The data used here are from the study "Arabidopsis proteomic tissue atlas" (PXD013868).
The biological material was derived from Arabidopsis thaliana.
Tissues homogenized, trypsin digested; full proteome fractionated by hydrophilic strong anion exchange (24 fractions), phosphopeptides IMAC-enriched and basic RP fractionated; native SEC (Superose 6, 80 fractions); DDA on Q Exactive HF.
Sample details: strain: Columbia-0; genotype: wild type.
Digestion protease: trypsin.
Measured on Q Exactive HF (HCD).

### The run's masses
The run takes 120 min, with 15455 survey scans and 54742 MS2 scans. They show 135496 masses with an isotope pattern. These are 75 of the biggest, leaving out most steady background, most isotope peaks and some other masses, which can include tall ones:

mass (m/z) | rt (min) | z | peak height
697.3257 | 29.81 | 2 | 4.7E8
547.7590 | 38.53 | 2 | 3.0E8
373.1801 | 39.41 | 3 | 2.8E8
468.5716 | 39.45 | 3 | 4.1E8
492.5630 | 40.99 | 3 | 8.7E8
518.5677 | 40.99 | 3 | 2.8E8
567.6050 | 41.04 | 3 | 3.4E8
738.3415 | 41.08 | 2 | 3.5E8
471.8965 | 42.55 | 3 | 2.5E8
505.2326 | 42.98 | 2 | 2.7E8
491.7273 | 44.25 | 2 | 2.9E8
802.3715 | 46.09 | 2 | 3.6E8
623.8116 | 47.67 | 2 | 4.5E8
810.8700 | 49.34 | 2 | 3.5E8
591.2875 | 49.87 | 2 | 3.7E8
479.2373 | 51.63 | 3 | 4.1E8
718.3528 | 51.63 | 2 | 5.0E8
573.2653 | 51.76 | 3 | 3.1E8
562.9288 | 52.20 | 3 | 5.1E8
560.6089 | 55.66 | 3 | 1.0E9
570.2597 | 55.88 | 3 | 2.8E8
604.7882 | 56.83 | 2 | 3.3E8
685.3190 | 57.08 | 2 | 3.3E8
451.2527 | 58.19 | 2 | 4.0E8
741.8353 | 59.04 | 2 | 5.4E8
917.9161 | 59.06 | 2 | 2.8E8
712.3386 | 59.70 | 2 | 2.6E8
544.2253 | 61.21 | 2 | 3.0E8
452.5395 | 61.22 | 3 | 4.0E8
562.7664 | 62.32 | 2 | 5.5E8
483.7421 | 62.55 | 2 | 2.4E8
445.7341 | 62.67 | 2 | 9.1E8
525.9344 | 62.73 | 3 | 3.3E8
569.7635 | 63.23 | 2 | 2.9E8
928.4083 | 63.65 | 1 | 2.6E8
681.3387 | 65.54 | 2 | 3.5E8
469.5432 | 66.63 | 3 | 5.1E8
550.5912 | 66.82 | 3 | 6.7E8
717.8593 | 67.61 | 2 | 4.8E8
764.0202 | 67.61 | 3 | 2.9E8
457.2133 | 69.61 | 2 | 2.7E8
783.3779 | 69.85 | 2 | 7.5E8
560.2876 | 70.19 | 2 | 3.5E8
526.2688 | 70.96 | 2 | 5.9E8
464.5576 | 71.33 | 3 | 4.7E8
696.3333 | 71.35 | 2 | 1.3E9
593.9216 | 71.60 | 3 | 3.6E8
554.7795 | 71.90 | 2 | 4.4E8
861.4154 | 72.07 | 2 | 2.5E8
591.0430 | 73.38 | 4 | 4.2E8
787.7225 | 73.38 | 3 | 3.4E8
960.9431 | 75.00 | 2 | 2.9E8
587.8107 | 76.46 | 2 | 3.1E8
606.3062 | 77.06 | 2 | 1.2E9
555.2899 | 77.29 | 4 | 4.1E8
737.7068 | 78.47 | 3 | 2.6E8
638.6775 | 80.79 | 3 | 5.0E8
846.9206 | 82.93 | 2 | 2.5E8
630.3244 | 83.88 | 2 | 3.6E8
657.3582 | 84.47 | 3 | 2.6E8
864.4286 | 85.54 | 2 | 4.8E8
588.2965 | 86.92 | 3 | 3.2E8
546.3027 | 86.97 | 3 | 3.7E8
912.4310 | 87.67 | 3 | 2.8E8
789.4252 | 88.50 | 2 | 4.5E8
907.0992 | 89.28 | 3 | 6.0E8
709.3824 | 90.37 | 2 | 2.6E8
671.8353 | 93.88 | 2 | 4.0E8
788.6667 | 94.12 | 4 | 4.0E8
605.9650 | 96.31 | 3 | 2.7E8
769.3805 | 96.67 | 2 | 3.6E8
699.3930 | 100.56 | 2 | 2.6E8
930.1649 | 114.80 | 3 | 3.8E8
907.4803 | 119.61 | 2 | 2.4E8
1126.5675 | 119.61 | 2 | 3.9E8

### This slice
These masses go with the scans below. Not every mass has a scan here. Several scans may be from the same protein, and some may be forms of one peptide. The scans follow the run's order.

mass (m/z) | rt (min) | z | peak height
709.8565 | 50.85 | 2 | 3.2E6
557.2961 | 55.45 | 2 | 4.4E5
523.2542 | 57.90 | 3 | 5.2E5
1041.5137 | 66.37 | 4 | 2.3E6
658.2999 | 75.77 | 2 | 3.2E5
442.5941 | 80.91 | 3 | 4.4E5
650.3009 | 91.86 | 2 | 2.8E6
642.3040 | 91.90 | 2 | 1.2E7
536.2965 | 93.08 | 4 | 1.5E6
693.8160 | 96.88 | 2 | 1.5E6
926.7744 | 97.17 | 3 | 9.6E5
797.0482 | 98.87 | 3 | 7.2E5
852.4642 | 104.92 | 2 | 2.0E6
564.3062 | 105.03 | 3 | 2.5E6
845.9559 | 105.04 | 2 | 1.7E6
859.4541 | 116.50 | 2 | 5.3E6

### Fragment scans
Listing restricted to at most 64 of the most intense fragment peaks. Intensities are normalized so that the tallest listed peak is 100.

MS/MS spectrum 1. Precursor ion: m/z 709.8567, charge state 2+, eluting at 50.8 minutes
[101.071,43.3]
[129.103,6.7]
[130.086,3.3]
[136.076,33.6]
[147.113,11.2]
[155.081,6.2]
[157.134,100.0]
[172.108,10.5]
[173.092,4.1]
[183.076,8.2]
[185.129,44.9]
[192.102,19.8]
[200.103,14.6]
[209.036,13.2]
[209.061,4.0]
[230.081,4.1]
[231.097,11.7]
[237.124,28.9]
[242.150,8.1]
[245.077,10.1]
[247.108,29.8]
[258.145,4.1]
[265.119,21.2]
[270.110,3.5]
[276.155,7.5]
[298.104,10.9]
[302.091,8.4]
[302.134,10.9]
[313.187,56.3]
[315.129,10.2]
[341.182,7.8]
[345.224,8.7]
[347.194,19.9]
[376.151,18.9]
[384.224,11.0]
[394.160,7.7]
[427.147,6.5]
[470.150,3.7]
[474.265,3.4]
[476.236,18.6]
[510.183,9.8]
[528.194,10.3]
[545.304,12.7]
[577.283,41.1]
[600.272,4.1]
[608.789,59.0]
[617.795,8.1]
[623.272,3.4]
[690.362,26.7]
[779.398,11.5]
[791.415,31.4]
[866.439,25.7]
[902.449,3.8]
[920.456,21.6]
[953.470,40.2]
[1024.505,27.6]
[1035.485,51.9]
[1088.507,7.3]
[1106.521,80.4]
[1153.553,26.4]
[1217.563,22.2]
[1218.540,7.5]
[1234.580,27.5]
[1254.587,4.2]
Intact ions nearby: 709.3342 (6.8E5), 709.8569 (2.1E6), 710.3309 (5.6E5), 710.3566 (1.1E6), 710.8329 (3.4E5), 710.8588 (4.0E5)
Candidate: AIQADETLTEAEK [firm]
Source protein: E3 ubiquitin-protein ligase ORTHRUS 1 (ORTH1, Q9FKA7)
Annotated peaks: 101.071 [Q immonium], 129.103 [y1-H2O], 130.086 [y1-NH3], 147.113 [y1], 157.134 [a2], 172.108 [internal-QA-CO], 185.129 [b2], 200.103 [internal-QA], 231.097 [internal-ET], 242.150 [internal-IQ], 245.077 [internal-DE], 258.145 [y2-H2O], 276.155 [y2], 302.134 [internal-TEA], 313.187 [b3], 315.129 [internal-QAD], 347.194 [y3], 384.224 [b4], 476.236 [y4], 577.283 [y5], 608.789 [y11-H2O^2], 617.795 [y11^2], 690.362 [y6], 791.415 [y7], 902.449 [y8-H2O], 920.456 [y8], 1035.485 [y9], 1088.507 [y10-H2O], 1106.521 [y10], 1217.563 [y11-NH3], 1234.580 [y11], 1254.587 [b12-H2O]

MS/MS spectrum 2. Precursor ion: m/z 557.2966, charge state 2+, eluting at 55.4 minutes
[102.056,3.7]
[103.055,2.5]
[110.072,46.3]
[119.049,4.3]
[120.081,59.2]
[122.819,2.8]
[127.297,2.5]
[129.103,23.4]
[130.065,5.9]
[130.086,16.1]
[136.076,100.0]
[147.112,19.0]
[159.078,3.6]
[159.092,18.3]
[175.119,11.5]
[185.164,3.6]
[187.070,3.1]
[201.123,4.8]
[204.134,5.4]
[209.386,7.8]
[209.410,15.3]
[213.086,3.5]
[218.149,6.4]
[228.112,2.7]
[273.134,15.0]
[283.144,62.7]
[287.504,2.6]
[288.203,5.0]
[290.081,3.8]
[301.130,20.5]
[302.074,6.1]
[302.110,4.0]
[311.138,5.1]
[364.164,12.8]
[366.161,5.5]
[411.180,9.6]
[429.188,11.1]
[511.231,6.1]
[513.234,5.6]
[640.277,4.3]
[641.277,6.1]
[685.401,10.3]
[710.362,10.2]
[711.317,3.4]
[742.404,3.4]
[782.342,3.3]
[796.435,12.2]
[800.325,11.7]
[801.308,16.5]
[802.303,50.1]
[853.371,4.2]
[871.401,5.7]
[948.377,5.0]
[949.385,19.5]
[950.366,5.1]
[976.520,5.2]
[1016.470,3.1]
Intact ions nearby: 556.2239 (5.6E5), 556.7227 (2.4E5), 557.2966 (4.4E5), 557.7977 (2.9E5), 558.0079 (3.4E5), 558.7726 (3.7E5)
Candidate: HYQPLAWAK [firm]
Source protein: Ankyrin repeat family protein (At1g04780, Q8GXW8)
Annotated peaks: 110.072 [H immonium], 129.103 [y1-H2O], 130.086 [y1-NH3], 136.076 [Y immonium], 147.112 [y1], 159.092 [W immonium], 201.123 [y2-NH3], 218.149 [y2], 273.134 [a2], 301.130 [b2], 411.180 [b3-H2O], 429.188 [b3], 685.401 [y6], 710.362 [b6], 796.435 [y7-NH3], 976.520 [y8]

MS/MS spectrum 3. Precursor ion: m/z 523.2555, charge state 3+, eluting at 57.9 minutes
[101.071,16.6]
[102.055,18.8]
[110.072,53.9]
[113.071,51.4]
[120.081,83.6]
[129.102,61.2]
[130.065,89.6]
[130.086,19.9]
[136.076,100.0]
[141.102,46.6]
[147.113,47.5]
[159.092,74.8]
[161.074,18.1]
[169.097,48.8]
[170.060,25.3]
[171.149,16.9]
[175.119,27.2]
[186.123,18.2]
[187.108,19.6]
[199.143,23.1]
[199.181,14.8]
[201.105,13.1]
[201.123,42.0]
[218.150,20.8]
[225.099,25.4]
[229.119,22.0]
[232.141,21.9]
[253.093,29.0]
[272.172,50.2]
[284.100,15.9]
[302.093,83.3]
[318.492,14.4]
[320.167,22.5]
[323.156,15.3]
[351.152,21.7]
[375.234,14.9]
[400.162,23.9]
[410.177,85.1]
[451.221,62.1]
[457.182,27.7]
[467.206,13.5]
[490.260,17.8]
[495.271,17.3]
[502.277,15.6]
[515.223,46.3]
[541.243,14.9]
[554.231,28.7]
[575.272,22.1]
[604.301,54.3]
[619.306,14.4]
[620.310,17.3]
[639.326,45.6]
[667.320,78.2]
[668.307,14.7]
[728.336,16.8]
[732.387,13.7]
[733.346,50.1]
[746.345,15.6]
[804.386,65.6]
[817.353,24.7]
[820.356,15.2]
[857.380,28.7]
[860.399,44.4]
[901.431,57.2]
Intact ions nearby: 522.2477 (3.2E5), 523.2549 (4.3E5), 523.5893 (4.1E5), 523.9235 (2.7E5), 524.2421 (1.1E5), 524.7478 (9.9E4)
Candidate: DHFGPIPAENDVTR [firm]
Source protein: E3 ubiquitin-protein ligase ORTHRUS 1 (ORTH1, Q9FKA7)
Annotated peaks: 102.055 [E immonium], 110.072 [H immonium], 120.081 [F immonium], 175.119 [y1], 225.099 [a2], 253.093 [b2], 375.234 [y3], 400.162 [b3], 451.221 [y8^2], 457.182 [b4], 490.260 [y4], 554.231 [b5], 604.301 [y5], 639.326 [a6], 667.320 [b6], 733.346 [y6], 804.386 [y7], 901.431 [y8]

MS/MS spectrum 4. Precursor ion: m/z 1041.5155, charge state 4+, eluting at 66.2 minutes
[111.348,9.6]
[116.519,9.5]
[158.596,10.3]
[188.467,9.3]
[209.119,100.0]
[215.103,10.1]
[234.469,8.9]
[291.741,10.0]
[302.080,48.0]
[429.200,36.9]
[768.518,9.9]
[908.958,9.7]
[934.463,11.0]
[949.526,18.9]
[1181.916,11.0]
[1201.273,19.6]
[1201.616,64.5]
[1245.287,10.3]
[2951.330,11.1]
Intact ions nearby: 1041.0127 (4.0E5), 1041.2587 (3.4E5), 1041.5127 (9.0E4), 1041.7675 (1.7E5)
Candidate: not identified

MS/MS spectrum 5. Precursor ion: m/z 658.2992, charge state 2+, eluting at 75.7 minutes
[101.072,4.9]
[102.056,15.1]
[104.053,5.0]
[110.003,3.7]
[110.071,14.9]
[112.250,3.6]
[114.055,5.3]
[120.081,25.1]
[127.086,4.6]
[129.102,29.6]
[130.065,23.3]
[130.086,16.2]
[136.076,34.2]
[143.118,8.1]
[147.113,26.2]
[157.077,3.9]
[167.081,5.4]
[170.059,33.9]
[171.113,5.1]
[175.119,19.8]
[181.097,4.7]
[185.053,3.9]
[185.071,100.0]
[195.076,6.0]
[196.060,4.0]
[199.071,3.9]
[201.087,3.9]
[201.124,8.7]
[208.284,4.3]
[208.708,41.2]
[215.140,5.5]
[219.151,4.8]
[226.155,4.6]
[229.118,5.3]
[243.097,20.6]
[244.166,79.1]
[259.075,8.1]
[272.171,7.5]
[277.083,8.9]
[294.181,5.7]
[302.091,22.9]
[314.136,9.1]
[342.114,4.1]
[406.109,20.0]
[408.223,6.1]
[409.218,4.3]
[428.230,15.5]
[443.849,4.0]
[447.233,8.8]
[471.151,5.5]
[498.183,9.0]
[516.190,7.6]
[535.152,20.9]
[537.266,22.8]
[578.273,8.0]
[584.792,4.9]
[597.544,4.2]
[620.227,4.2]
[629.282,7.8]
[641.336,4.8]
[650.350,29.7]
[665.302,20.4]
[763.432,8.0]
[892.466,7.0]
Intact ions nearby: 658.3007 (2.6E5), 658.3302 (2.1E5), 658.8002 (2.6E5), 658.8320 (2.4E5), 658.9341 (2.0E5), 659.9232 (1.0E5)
Candidate: EM(ox)M(ox)EIIENFK [firm]
Source protein: E3 ubiquitin-protein ligase ORTHRUS 1 (ORTH1, Q9FKA7) (or a close relative)
Annotated peaks: 102.056 [a1], 104.053 [M immonium], 120.081 [F immonium], 129.102 [y1-H2O], 130.086 [y1-NH3], 147.113 [y1], 259.075 [b2-H2O], 277.083 [b2], 294.181 [y2], 406.109 [b3-H2O], 408.223 [y3], 535.152 [b4-H2O], 537.266 [y4], 650.350 [y5], 763.432 [y6]

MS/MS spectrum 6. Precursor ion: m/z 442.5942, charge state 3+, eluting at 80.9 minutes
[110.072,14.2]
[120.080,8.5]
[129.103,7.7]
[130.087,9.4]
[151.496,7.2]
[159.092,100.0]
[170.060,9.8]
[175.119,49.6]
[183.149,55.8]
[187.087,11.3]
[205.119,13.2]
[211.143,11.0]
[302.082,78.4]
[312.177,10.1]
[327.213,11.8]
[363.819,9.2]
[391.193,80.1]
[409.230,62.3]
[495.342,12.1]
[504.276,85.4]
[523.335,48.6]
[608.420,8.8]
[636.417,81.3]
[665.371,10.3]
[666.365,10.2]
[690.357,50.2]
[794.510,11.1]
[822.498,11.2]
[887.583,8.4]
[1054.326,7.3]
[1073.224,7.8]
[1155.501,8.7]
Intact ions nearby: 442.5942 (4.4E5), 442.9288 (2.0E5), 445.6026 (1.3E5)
Candidate: GLRPVLWLSER [firm]
Source protein: Ankyrin repeat family protein (At1g04780, Q8GXW8)
Annotated peaks: 159.092 [W immonium], 175.119 [y1], 327.213 [b3], 391.193 [y3], 495.342 [a5], 504.276 [y4], 523.335 [b5], 608.420 [a6], 636.417 [b6], 690.357 [y5], 822.498 [b7]

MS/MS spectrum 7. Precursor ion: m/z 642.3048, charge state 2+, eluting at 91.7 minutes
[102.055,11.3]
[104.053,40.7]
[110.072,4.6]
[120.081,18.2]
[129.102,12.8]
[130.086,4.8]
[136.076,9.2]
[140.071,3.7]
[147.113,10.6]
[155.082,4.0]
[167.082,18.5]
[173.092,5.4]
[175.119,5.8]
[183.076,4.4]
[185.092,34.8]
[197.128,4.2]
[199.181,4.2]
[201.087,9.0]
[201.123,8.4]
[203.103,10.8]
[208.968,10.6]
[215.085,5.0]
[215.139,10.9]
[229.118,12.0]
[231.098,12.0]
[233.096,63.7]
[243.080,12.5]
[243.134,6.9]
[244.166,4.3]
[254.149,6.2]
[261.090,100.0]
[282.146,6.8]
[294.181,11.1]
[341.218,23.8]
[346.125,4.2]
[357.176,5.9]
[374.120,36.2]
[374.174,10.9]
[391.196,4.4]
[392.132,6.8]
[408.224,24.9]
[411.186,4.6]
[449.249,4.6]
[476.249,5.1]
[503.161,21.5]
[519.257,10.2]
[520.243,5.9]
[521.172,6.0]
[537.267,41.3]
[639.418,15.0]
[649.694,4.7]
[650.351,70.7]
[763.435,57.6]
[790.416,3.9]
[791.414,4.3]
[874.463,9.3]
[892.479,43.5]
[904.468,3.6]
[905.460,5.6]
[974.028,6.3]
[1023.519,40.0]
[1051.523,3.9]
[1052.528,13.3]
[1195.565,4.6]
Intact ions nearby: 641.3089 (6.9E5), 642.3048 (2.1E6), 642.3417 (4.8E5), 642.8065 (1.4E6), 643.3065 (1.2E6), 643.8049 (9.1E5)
Against scan 5, this peptide measures about 31.99 Da lighter. Shared peaks include scan 5's y1, y2, y3, y4, y5 and y6.
Candidate: EMMEIIENFK [firm]
Source protein: E3 ubiquitin-protein ligase ORTHRUS 1 (ORTH1, Q9FKA7) (or a close relative)
Annotated peaks: 102.055 [a1], 104.053 [M immonium], 120.081 [F immonium], 129.102 [y1-H2O], 130.086 [y1-NH3], 147.113 [y1], 215.139 [internal-EI-CO], 233.096 [a2], 243.080 [b2-H2O], 243.134 [internal-EI], 261.090 [b2], 294.181 [y2], 357.176 [internal-IEN], 374.120 [b3-H2O], 374.174 [internal-MEI], 391.196 [y3-NH3], 392.132 [b3], 408.224 [y3], 503.161 [b4-H2O], 519.257 [y4-H2O], 520.243 [y4-NH3], 521.172 [b4], 537.267 [y4], 650.351 [y5], 763.435 [y6], 874.463 [y7-H2O], 892.479 [y7], 1023.519 [y8]

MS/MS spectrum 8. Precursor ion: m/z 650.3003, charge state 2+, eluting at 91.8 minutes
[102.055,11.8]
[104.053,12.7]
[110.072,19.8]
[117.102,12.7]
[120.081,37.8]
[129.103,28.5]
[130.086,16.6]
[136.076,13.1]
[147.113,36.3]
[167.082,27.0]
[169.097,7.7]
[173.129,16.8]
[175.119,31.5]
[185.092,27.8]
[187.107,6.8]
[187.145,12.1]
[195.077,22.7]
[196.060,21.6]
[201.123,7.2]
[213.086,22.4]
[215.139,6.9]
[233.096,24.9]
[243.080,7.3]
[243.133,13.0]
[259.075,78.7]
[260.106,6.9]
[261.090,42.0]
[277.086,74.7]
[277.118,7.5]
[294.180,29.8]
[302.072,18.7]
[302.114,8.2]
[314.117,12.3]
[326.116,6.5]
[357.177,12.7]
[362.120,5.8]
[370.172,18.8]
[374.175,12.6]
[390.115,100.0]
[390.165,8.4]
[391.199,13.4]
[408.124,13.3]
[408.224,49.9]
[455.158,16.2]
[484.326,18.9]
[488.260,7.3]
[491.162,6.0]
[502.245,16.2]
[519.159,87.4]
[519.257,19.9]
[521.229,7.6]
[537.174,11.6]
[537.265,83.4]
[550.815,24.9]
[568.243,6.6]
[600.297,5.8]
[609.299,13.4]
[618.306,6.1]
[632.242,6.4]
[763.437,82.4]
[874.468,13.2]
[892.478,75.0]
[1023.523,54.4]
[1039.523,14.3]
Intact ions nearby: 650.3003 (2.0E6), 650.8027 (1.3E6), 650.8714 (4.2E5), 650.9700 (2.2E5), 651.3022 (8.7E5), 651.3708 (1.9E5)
Against scan 5, this peptide measures about 16.00 Da lighter. Recurring here: that scan's b2, y1, y2, y3, y4 and y6.
Candidate: EM(ox)MEIIENFK [good]
Source protein: E3 ubiquitin-protein ligase ORTHRUS 1 (ORTH1, Q9FKA7) (or a close relative)
Annotated peaks: 102.055 [a1], 104.053 [M immonium], 120.081 [F immonium], 129.103 [y1-H2O], 130.086 [y1-NH3], 147.113 [y1], 213.086 [b2-CH4SO], 215.139 [internal-EI-CO], 233.096 [internal-ME-CO], 243.080 [internal-ME-H2O], 243.133 [internal-EI], 259.075 [b2-H2O], 261.090 [internal-ME], 277.086 [b2], 294.180 [y2], 357.177 [internal-IEN], 374.175 [internal-MEI], 390.115 [b3-H2O], 391.199 [y3-NH3], 408.124 [b3], 408.224 [y3], 519.159 [b4-H2O], 519.257 [y4-H2O], 537.174 [b4], 537.265 [y4], 618.306 [parent-CH4SO^2], 632.242 [b5-H2O], 763.437 [y6], 874.468 [y7-H2O], 892.478 [y7], 1023.523 [y8]

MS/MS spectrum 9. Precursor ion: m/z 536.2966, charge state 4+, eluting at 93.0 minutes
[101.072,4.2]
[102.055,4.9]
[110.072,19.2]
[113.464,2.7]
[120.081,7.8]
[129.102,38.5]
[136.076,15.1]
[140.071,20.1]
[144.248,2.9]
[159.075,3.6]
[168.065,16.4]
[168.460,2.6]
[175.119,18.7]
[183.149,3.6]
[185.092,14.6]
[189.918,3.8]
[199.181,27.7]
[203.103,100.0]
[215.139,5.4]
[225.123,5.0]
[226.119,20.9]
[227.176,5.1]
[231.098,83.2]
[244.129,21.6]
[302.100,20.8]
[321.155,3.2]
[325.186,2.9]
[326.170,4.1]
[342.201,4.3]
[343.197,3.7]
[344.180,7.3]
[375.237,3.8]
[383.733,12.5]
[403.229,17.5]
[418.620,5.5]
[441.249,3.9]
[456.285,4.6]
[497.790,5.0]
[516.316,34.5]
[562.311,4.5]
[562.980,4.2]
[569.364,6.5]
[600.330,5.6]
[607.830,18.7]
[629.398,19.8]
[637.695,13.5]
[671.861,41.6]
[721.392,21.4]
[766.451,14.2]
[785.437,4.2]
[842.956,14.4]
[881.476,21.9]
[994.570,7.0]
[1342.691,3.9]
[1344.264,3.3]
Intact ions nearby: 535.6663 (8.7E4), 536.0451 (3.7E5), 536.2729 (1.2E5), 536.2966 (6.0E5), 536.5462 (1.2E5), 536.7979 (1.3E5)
Candidate: TELIDKVGAGYLDHLIVER with an M+1 precursor [firm]
Source protein: Vacuolar protein sorting-associated protein 41 homolog (VPS41, P93043)
Annotated peaks: 102.055 [E immonium], 110.072 [H immonium], 136.076 [Y immonium], 175.119 [y1], 199.181 [internal-LI-CO], 203.103 [a2], 227.176 [internal-LI], 231.098 [b2], 244.129 [internal-DK], 326.170 [b3-H2O], 342.201 [internal-LID], 343.197 [internal-DKV], 344.180 [b3], 383.733 [y6^2], 403.229 [y3], 441.249 [y7^2], 456.285 [internal-IDKV], 497.790 [y8^2], 516.316 [y4], 562.311 [y15^3], 607.830 [y10^2], 629.398 [y5], 637.695 [y17^3], 671.861 [y12^2], 721.392 [y13^2], 766.451 [y6], 785.437 [y14^2], 842.956 [y15^2], 881.476 [y7], 994.570 [y8], 1342.691 [y12]

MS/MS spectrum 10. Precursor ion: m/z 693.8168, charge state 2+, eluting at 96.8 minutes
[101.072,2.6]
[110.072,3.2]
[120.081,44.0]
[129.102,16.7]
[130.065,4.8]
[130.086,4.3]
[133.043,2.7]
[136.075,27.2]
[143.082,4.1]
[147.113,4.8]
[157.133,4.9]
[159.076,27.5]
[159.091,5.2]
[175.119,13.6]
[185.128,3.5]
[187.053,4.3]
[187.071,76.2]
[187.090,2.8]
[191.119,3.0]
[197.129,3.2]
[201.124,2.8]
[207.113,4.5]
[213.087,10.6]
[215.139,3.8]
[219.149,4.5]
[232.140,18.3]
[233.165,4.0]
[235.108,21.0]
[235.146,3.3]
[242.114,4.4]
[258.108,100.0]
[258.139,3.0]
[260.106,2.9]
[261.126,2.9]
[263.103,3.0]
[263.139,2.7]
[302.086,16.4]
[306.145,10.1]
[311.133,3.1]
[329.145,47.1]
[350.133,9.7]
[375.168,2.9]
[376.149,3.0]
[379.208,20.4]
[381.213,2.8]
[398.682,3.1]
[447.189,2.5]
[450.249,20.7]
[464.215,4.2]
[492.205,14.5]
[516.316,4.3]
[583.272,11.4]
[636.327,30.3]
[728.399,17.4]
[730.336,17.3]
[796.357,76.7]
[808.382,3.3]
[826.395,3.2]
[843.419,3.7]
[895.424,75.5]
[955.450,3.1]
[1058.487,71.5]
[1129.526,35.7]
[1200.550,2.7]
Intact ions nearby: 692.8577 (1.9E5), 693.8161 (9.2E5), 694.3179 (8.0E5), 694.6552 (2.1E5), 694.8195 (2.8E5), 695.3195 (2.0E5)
Candidate: DAAAYVC(cam)WAFGR [firm]
Source protein: Tubulin-folding cofactor D (TFCD, Q8L5R3)
Annotated peaks: 120.081 [F immonium], 133.043 [C(cam) immonium], 136.075 [Y immonium], 143.082 [internal-AA], 159.076 [a2], 159.091 [W immonium], 175.119 [y1], 187.071 [b2], 207.113 [internal-AY-CO], 232.140 [y2], 235.108 [internal-AY], 235.146 [internal-YV-CO], 258.108 [b3], 260.106 [internal-VC(cam)], 263.139 [internal-YV], 306.145 [internal-AAY], 311.133 [b4-H2O], 329.145 [b4], 379.208 [y3], 398.682 [y6^2], 450.249 [y4], 464.215 [a5], 492.205 [b5], 636.327 [y5], 796.357 [y6], 895.424 [y7], 1058.487 [y8], 1129.526 [y9]

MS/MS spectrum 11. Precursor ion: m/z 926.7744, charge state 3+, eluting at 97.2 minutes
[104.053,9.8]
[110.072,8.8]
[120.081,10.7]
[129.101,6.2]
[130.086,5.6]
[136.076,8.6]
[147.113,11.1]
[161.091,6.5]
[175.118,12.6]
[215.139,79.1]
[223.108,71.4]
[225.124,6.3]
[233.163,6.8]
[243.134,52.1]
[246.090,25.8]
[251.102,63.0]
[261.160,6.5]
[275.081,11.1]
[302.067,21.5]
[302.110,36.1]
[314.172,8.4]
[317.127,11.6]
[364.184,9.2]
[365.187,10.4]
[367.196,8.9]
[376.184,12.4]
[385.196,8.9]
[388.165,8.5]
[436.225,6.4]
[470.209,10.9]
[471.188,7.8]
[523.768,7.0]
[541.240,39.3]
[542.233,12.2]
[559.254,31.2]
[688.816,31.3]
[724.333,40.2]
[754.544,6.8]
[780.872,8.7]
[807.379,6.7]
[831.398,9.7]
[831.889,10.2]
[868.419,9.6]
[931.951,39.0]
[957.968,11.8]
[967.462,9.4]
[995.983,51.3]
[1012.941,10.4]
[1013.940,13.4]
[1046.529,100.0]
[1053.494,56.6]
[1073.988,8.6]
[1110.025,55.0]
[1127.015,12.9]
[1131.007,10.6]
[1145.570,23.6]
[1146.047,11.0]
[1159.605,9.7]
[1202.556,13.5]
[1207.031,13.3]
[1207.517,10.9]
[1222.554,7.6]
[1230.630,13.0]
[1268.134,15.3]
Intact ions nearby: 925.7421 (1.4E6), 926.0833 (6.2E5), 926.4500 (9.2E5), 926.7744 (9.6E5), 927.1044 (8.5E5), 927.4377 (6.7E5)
Candidate: EIMNALDGAGAAASEEEVRQEVAAMSK with an M+1 precursor [good]
Source protein: Ankyrin repeat family protein (At1g04780, Q8GXW8)
Annotated peaks: 104.053 [M immonium], 129.101 [y1-H2O], 130.086 [y1-NH3], 147.113 [y1], 215.139 [a2], 225.124 [b2-H2O], 243.134 [b2], 246.090 [internal-MN], 317.127 [internal-MNA], 365.187 [y3], 436.225 [y4], 470.209 [b4-H2O], 471.188 [b4-NH3], 541.240 [b5-H2O], 542.233 [b5-NH3], 559.254 [b5], 931.951 [y18^2], 967.462 [y19^2], 995.983 [y20^2], 1053.494 [y21^2], 1110.025 [y22^2], 1127.015 [b22-H2O^2], 1145.570 [y23^2], 1202.556 [y24^2], 1230.630 [y11-NH3]

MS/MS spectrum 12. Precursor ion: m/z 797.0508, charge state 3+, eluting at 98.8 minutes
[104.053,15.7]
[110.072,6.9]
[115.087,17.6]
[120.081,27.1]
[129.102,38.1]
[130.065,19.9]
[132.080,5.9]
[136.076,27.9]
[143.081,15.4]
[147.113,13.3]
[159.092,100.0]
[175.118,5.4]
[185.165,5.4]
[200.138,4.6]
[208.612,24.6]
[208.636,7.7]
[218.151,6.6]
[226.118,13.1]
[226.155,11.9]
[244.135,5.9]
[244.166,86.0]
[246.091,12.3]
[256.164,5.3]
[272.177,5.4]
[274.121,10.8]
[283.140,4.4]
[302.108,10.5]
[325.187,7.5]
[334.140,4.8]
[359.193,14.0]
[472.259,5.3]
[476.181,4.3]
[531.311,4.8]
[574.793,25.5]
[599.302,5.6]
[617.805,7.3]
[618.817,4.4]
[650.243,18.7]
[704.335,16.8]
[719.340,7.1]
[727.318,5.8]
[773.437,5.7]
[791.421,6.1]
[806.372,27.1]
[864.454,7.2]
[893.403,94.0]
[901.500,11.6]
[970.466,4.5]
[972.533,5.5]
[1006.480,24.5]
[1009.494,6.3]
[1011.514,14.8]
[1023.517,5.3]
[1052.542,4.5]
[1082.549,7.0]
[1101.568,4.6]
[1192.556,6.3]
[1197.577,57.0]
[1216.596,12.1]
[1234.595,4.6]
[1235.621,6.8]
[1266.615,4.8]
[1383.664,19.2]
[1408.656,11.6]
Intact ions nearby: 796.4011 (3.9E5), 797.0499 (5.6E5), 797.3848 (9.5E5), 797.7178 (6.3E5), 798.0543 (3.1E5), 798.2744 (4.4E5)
Candidate: KVLGESSYFADWISSSC(cam)LDPK [firm]
Source protein: Uncharacterized protein (AXX17_At4g12700, A0A178V1M2)
Annotated peaks: 120.081 [F immonium], 129.102 [y1-H2O], 136.076 [Y immonium], 147.113 [y1], 159.092 [W immonium], 226.155 [y2-H2O], 244.166 [y2], 274.121 [internal-C(cam)L], 334.140 [internal-FAD], 359.193 [y3], 476.181 [internal-SC(cam)LD], 719.340 [y6], 806.372 [y7], 864.454 [b8], 893.403 [y8], 1006.480 [y9], 1011.514 [b9], 1082.549 [b10], 1192.556 [y10], 1197.577 [b11], 1383.664 [b12]

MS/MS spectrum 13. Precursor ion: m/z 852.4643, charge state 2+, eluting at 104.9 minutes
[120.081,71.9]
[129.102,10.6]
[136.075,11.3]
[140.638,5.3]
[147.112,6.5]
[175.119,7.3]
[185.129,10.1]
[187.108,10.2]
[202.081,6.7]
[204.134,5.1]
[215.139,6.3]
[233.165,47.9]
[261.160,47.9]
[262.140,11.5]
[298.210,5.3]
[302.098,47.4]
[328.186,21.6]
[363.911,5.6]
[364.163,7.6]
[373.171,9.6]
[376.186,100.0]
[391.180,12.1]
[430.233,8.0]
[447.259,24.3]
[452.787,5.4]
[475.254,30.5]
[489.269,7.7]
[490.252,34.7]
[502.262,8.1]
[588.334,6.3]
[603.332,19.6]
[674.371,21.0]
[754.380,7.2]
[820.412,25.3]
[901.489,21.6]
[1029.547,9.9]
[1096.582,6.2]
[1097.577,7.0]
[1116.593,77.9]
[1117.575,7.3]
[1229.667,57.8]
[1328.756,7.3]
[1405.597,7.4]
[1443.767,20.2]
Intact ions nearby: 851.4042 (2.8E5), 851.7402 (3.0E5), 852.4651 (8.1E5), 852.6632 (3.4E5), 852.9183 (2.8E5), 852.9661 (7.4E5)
Candidate: FLDVLSQNLAIVEDK [firm]
Source protein: T10O22.24 (Q9LM23)
Annotated peaks: 120.081 [F immonium], 129.102 [y1-H2O], 147.112 [y1], 185.129 [internal-LA], 233.165 [a2], 261.160 [b2], 262.140 [y2], 298.210 [internal-LAI], 328.186 [internal-LDV], 373.171 [y3-H2O], 376.186 [b3], 391.180 [y3], 447.259 [a4], 475.254 [b4], 490.252 [y4], 588.334 [b5], 603.332 [y5], 674.371 [y6], 901.489 [y8], 1029.547 [y9], 1116.593 [y10], 1229.667 [y11], 1328.756 [y12], 1443.767 [y13]

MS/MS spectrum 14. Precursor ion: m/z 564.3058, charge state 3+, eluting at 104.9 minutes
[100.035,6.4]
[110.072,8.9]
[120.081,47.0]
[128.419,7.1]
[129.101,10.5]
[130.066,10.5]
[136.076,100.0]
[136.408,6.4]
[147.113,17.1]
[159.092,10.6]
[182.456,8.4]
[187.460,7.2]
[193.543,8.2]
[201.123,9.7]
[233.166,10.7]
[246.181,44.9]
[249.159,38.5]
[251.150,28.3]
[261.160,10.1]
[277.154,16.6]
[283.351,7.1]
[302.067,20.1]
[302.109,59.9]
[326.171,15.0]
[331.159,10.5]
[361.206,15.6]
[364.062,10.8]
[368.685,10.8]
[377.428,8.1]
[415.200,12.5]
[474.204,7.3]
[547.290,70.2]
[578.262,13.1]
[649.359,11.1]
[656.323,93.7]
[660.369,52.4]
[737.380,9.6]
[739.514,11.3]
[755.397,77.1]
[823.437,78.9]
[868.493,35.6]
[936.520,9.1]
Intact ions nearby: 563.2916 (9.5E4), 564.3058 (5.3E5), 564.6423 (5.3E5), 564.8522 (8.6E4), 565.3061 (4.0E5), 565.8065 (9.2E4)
Candidate: KSDPIDVLYIWDVK [firm]
Source protein: Uncharacterized protein (AXX17_At4g12700, A0A178V1M2)
Annotated peaks: 129.101 [y1-H2O], 136.076 [Y immonium], 147.113 [y1], 159.092 [W immonium], 246.181 [y2], 249.159 [internal-LY-CO], 277.154 [internal-LY], 326.171 [internal-DPI], 331.159 [b3], 361.206 [y3], 415.200 [internal-IWD], 547.290 [y4], 578.262 [internal-YIWD], 656.323 [b6], 660.369 [y5], 737.380 [b7-H2O], 755.397 [b7], 823.437 [y6], 868.493 [b8], 936.520 [y7]

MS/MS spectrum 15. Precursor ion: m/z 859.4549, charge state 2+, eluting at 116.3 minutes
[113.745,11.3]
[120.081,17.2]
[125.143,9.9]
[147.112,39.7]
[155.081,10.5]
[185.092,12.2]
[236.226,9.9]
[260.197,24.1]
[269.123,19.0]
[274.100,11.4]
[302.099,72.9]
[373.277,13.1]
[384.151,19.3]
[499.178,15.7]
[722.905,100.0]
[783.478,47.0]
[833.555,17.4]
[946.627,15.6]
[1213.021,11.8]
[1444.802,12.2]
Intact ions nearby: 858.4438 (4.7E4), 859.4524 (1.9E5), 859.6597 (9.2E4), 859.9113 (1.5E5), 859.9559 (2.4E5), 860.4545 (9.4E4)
Candidate: ASDPGNDDLSLFLLIK [good]
Source protein: Tubulin-folding cofactor D (TFCD, Q8L5R3)
Annotated peaks: 120.081 [F immonium], 147.112 [y1], 155.081 [internal-PG], 260.197 [y2], 269.123 [internal-PGN], 274.100 [b3], 373.277 [y3], 384.151 [internal-DPGN], 499.178 [internal-PGNDD], 722.905 [y13^2], 833.555 [y7], 946.627 [y8], 1444.802 [y13]

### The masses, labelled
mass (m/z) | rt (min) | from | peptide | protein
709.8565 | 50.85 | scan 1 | AIQADETLTEAEK | ORTH1
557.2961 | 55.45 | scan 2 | HYQPLAWAK | Ankyrin repeat family protein (Q8GXW8)
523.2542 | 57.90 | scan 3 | DHFGPIPAENDVTR | ORTH1
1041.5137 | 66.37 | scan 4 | unknown | -
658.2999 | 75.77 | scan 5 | EM(ox)M(ox)EIIENFK | ORTH1 (or a close relative)
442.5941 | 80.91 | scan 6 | GLRPVLWLSER | Ankyrin repeat family protein (Q8GXW8)
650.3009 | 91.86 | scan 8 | EM(ox)MEIIENFK | ORTH1 (or a close relative)
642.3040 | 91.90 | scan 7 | EMMEIIENFK | ORTH1 (or a close relative)
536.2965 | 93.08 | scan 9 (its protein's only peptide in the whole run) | TELIDKVGAGYLDHLIVER with an M+1 precursor | VPS41 (rests on one peptide)
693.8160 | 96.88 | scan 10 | DAAAYVC(cam)WAFGR | TFCD
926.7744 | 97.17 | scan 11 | EIMNALDGAGAAASEEEVRQEVAAMSK with an M+1 precursor | Ankyrin repeat family protein (Q8GXW8)
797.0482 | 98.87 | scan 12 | KVLGESSYFADWISSSC(cam)LDPK | Uncharacterized protein (A0A178V1M2)
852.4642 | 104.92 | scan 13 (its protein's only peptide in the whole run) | FLDVLSQNLAIVEDK | T10O22.24 (Q9LM23) (rests on one peptide)
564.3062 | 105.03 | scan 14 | KSDPIDVLYIWDVK | Uncharacterized protein (A0A178V1M2)
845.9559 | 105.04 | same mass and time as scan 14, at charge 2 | KSDPIDVLYIWDVK | Uncharacterized protein (A0A178V1M2)
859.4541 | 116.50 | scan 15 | ASDPGNDDLSLFLLIK | TFCD

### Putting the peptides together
- Scans 1, 3, 5, 7 and 8: 3 peptides of E3 ubiquitin-protein ligase ORTHRUS 1 (ORTH1, Q9FKA7). These scans cover residues 89-101, 246-259 and 567-576 of its 617 residues. 1 of the peptides could also come from a close relative.
- Scans 2, 6 and 11: 3 peptides of Ankyrin repeat family protein (At1g04780, Q8GXW8). These scans cover residues 127-135, 234-260 and 491-501 of its 664 residues.
- Scans 10 and 15: 2 peptides of Tubulin-folding cofactor D (TFCD, Q8L5R3). These scans cover residues 502-513 and 851-866 of its 1254 residues.
- Scans 12 and 14: 2 peptides of Uncharacterized protein (AXX17_At4g12700, A0A178V1M2). These scans cover residues 415-435 and 652-665 of its 1446 residues.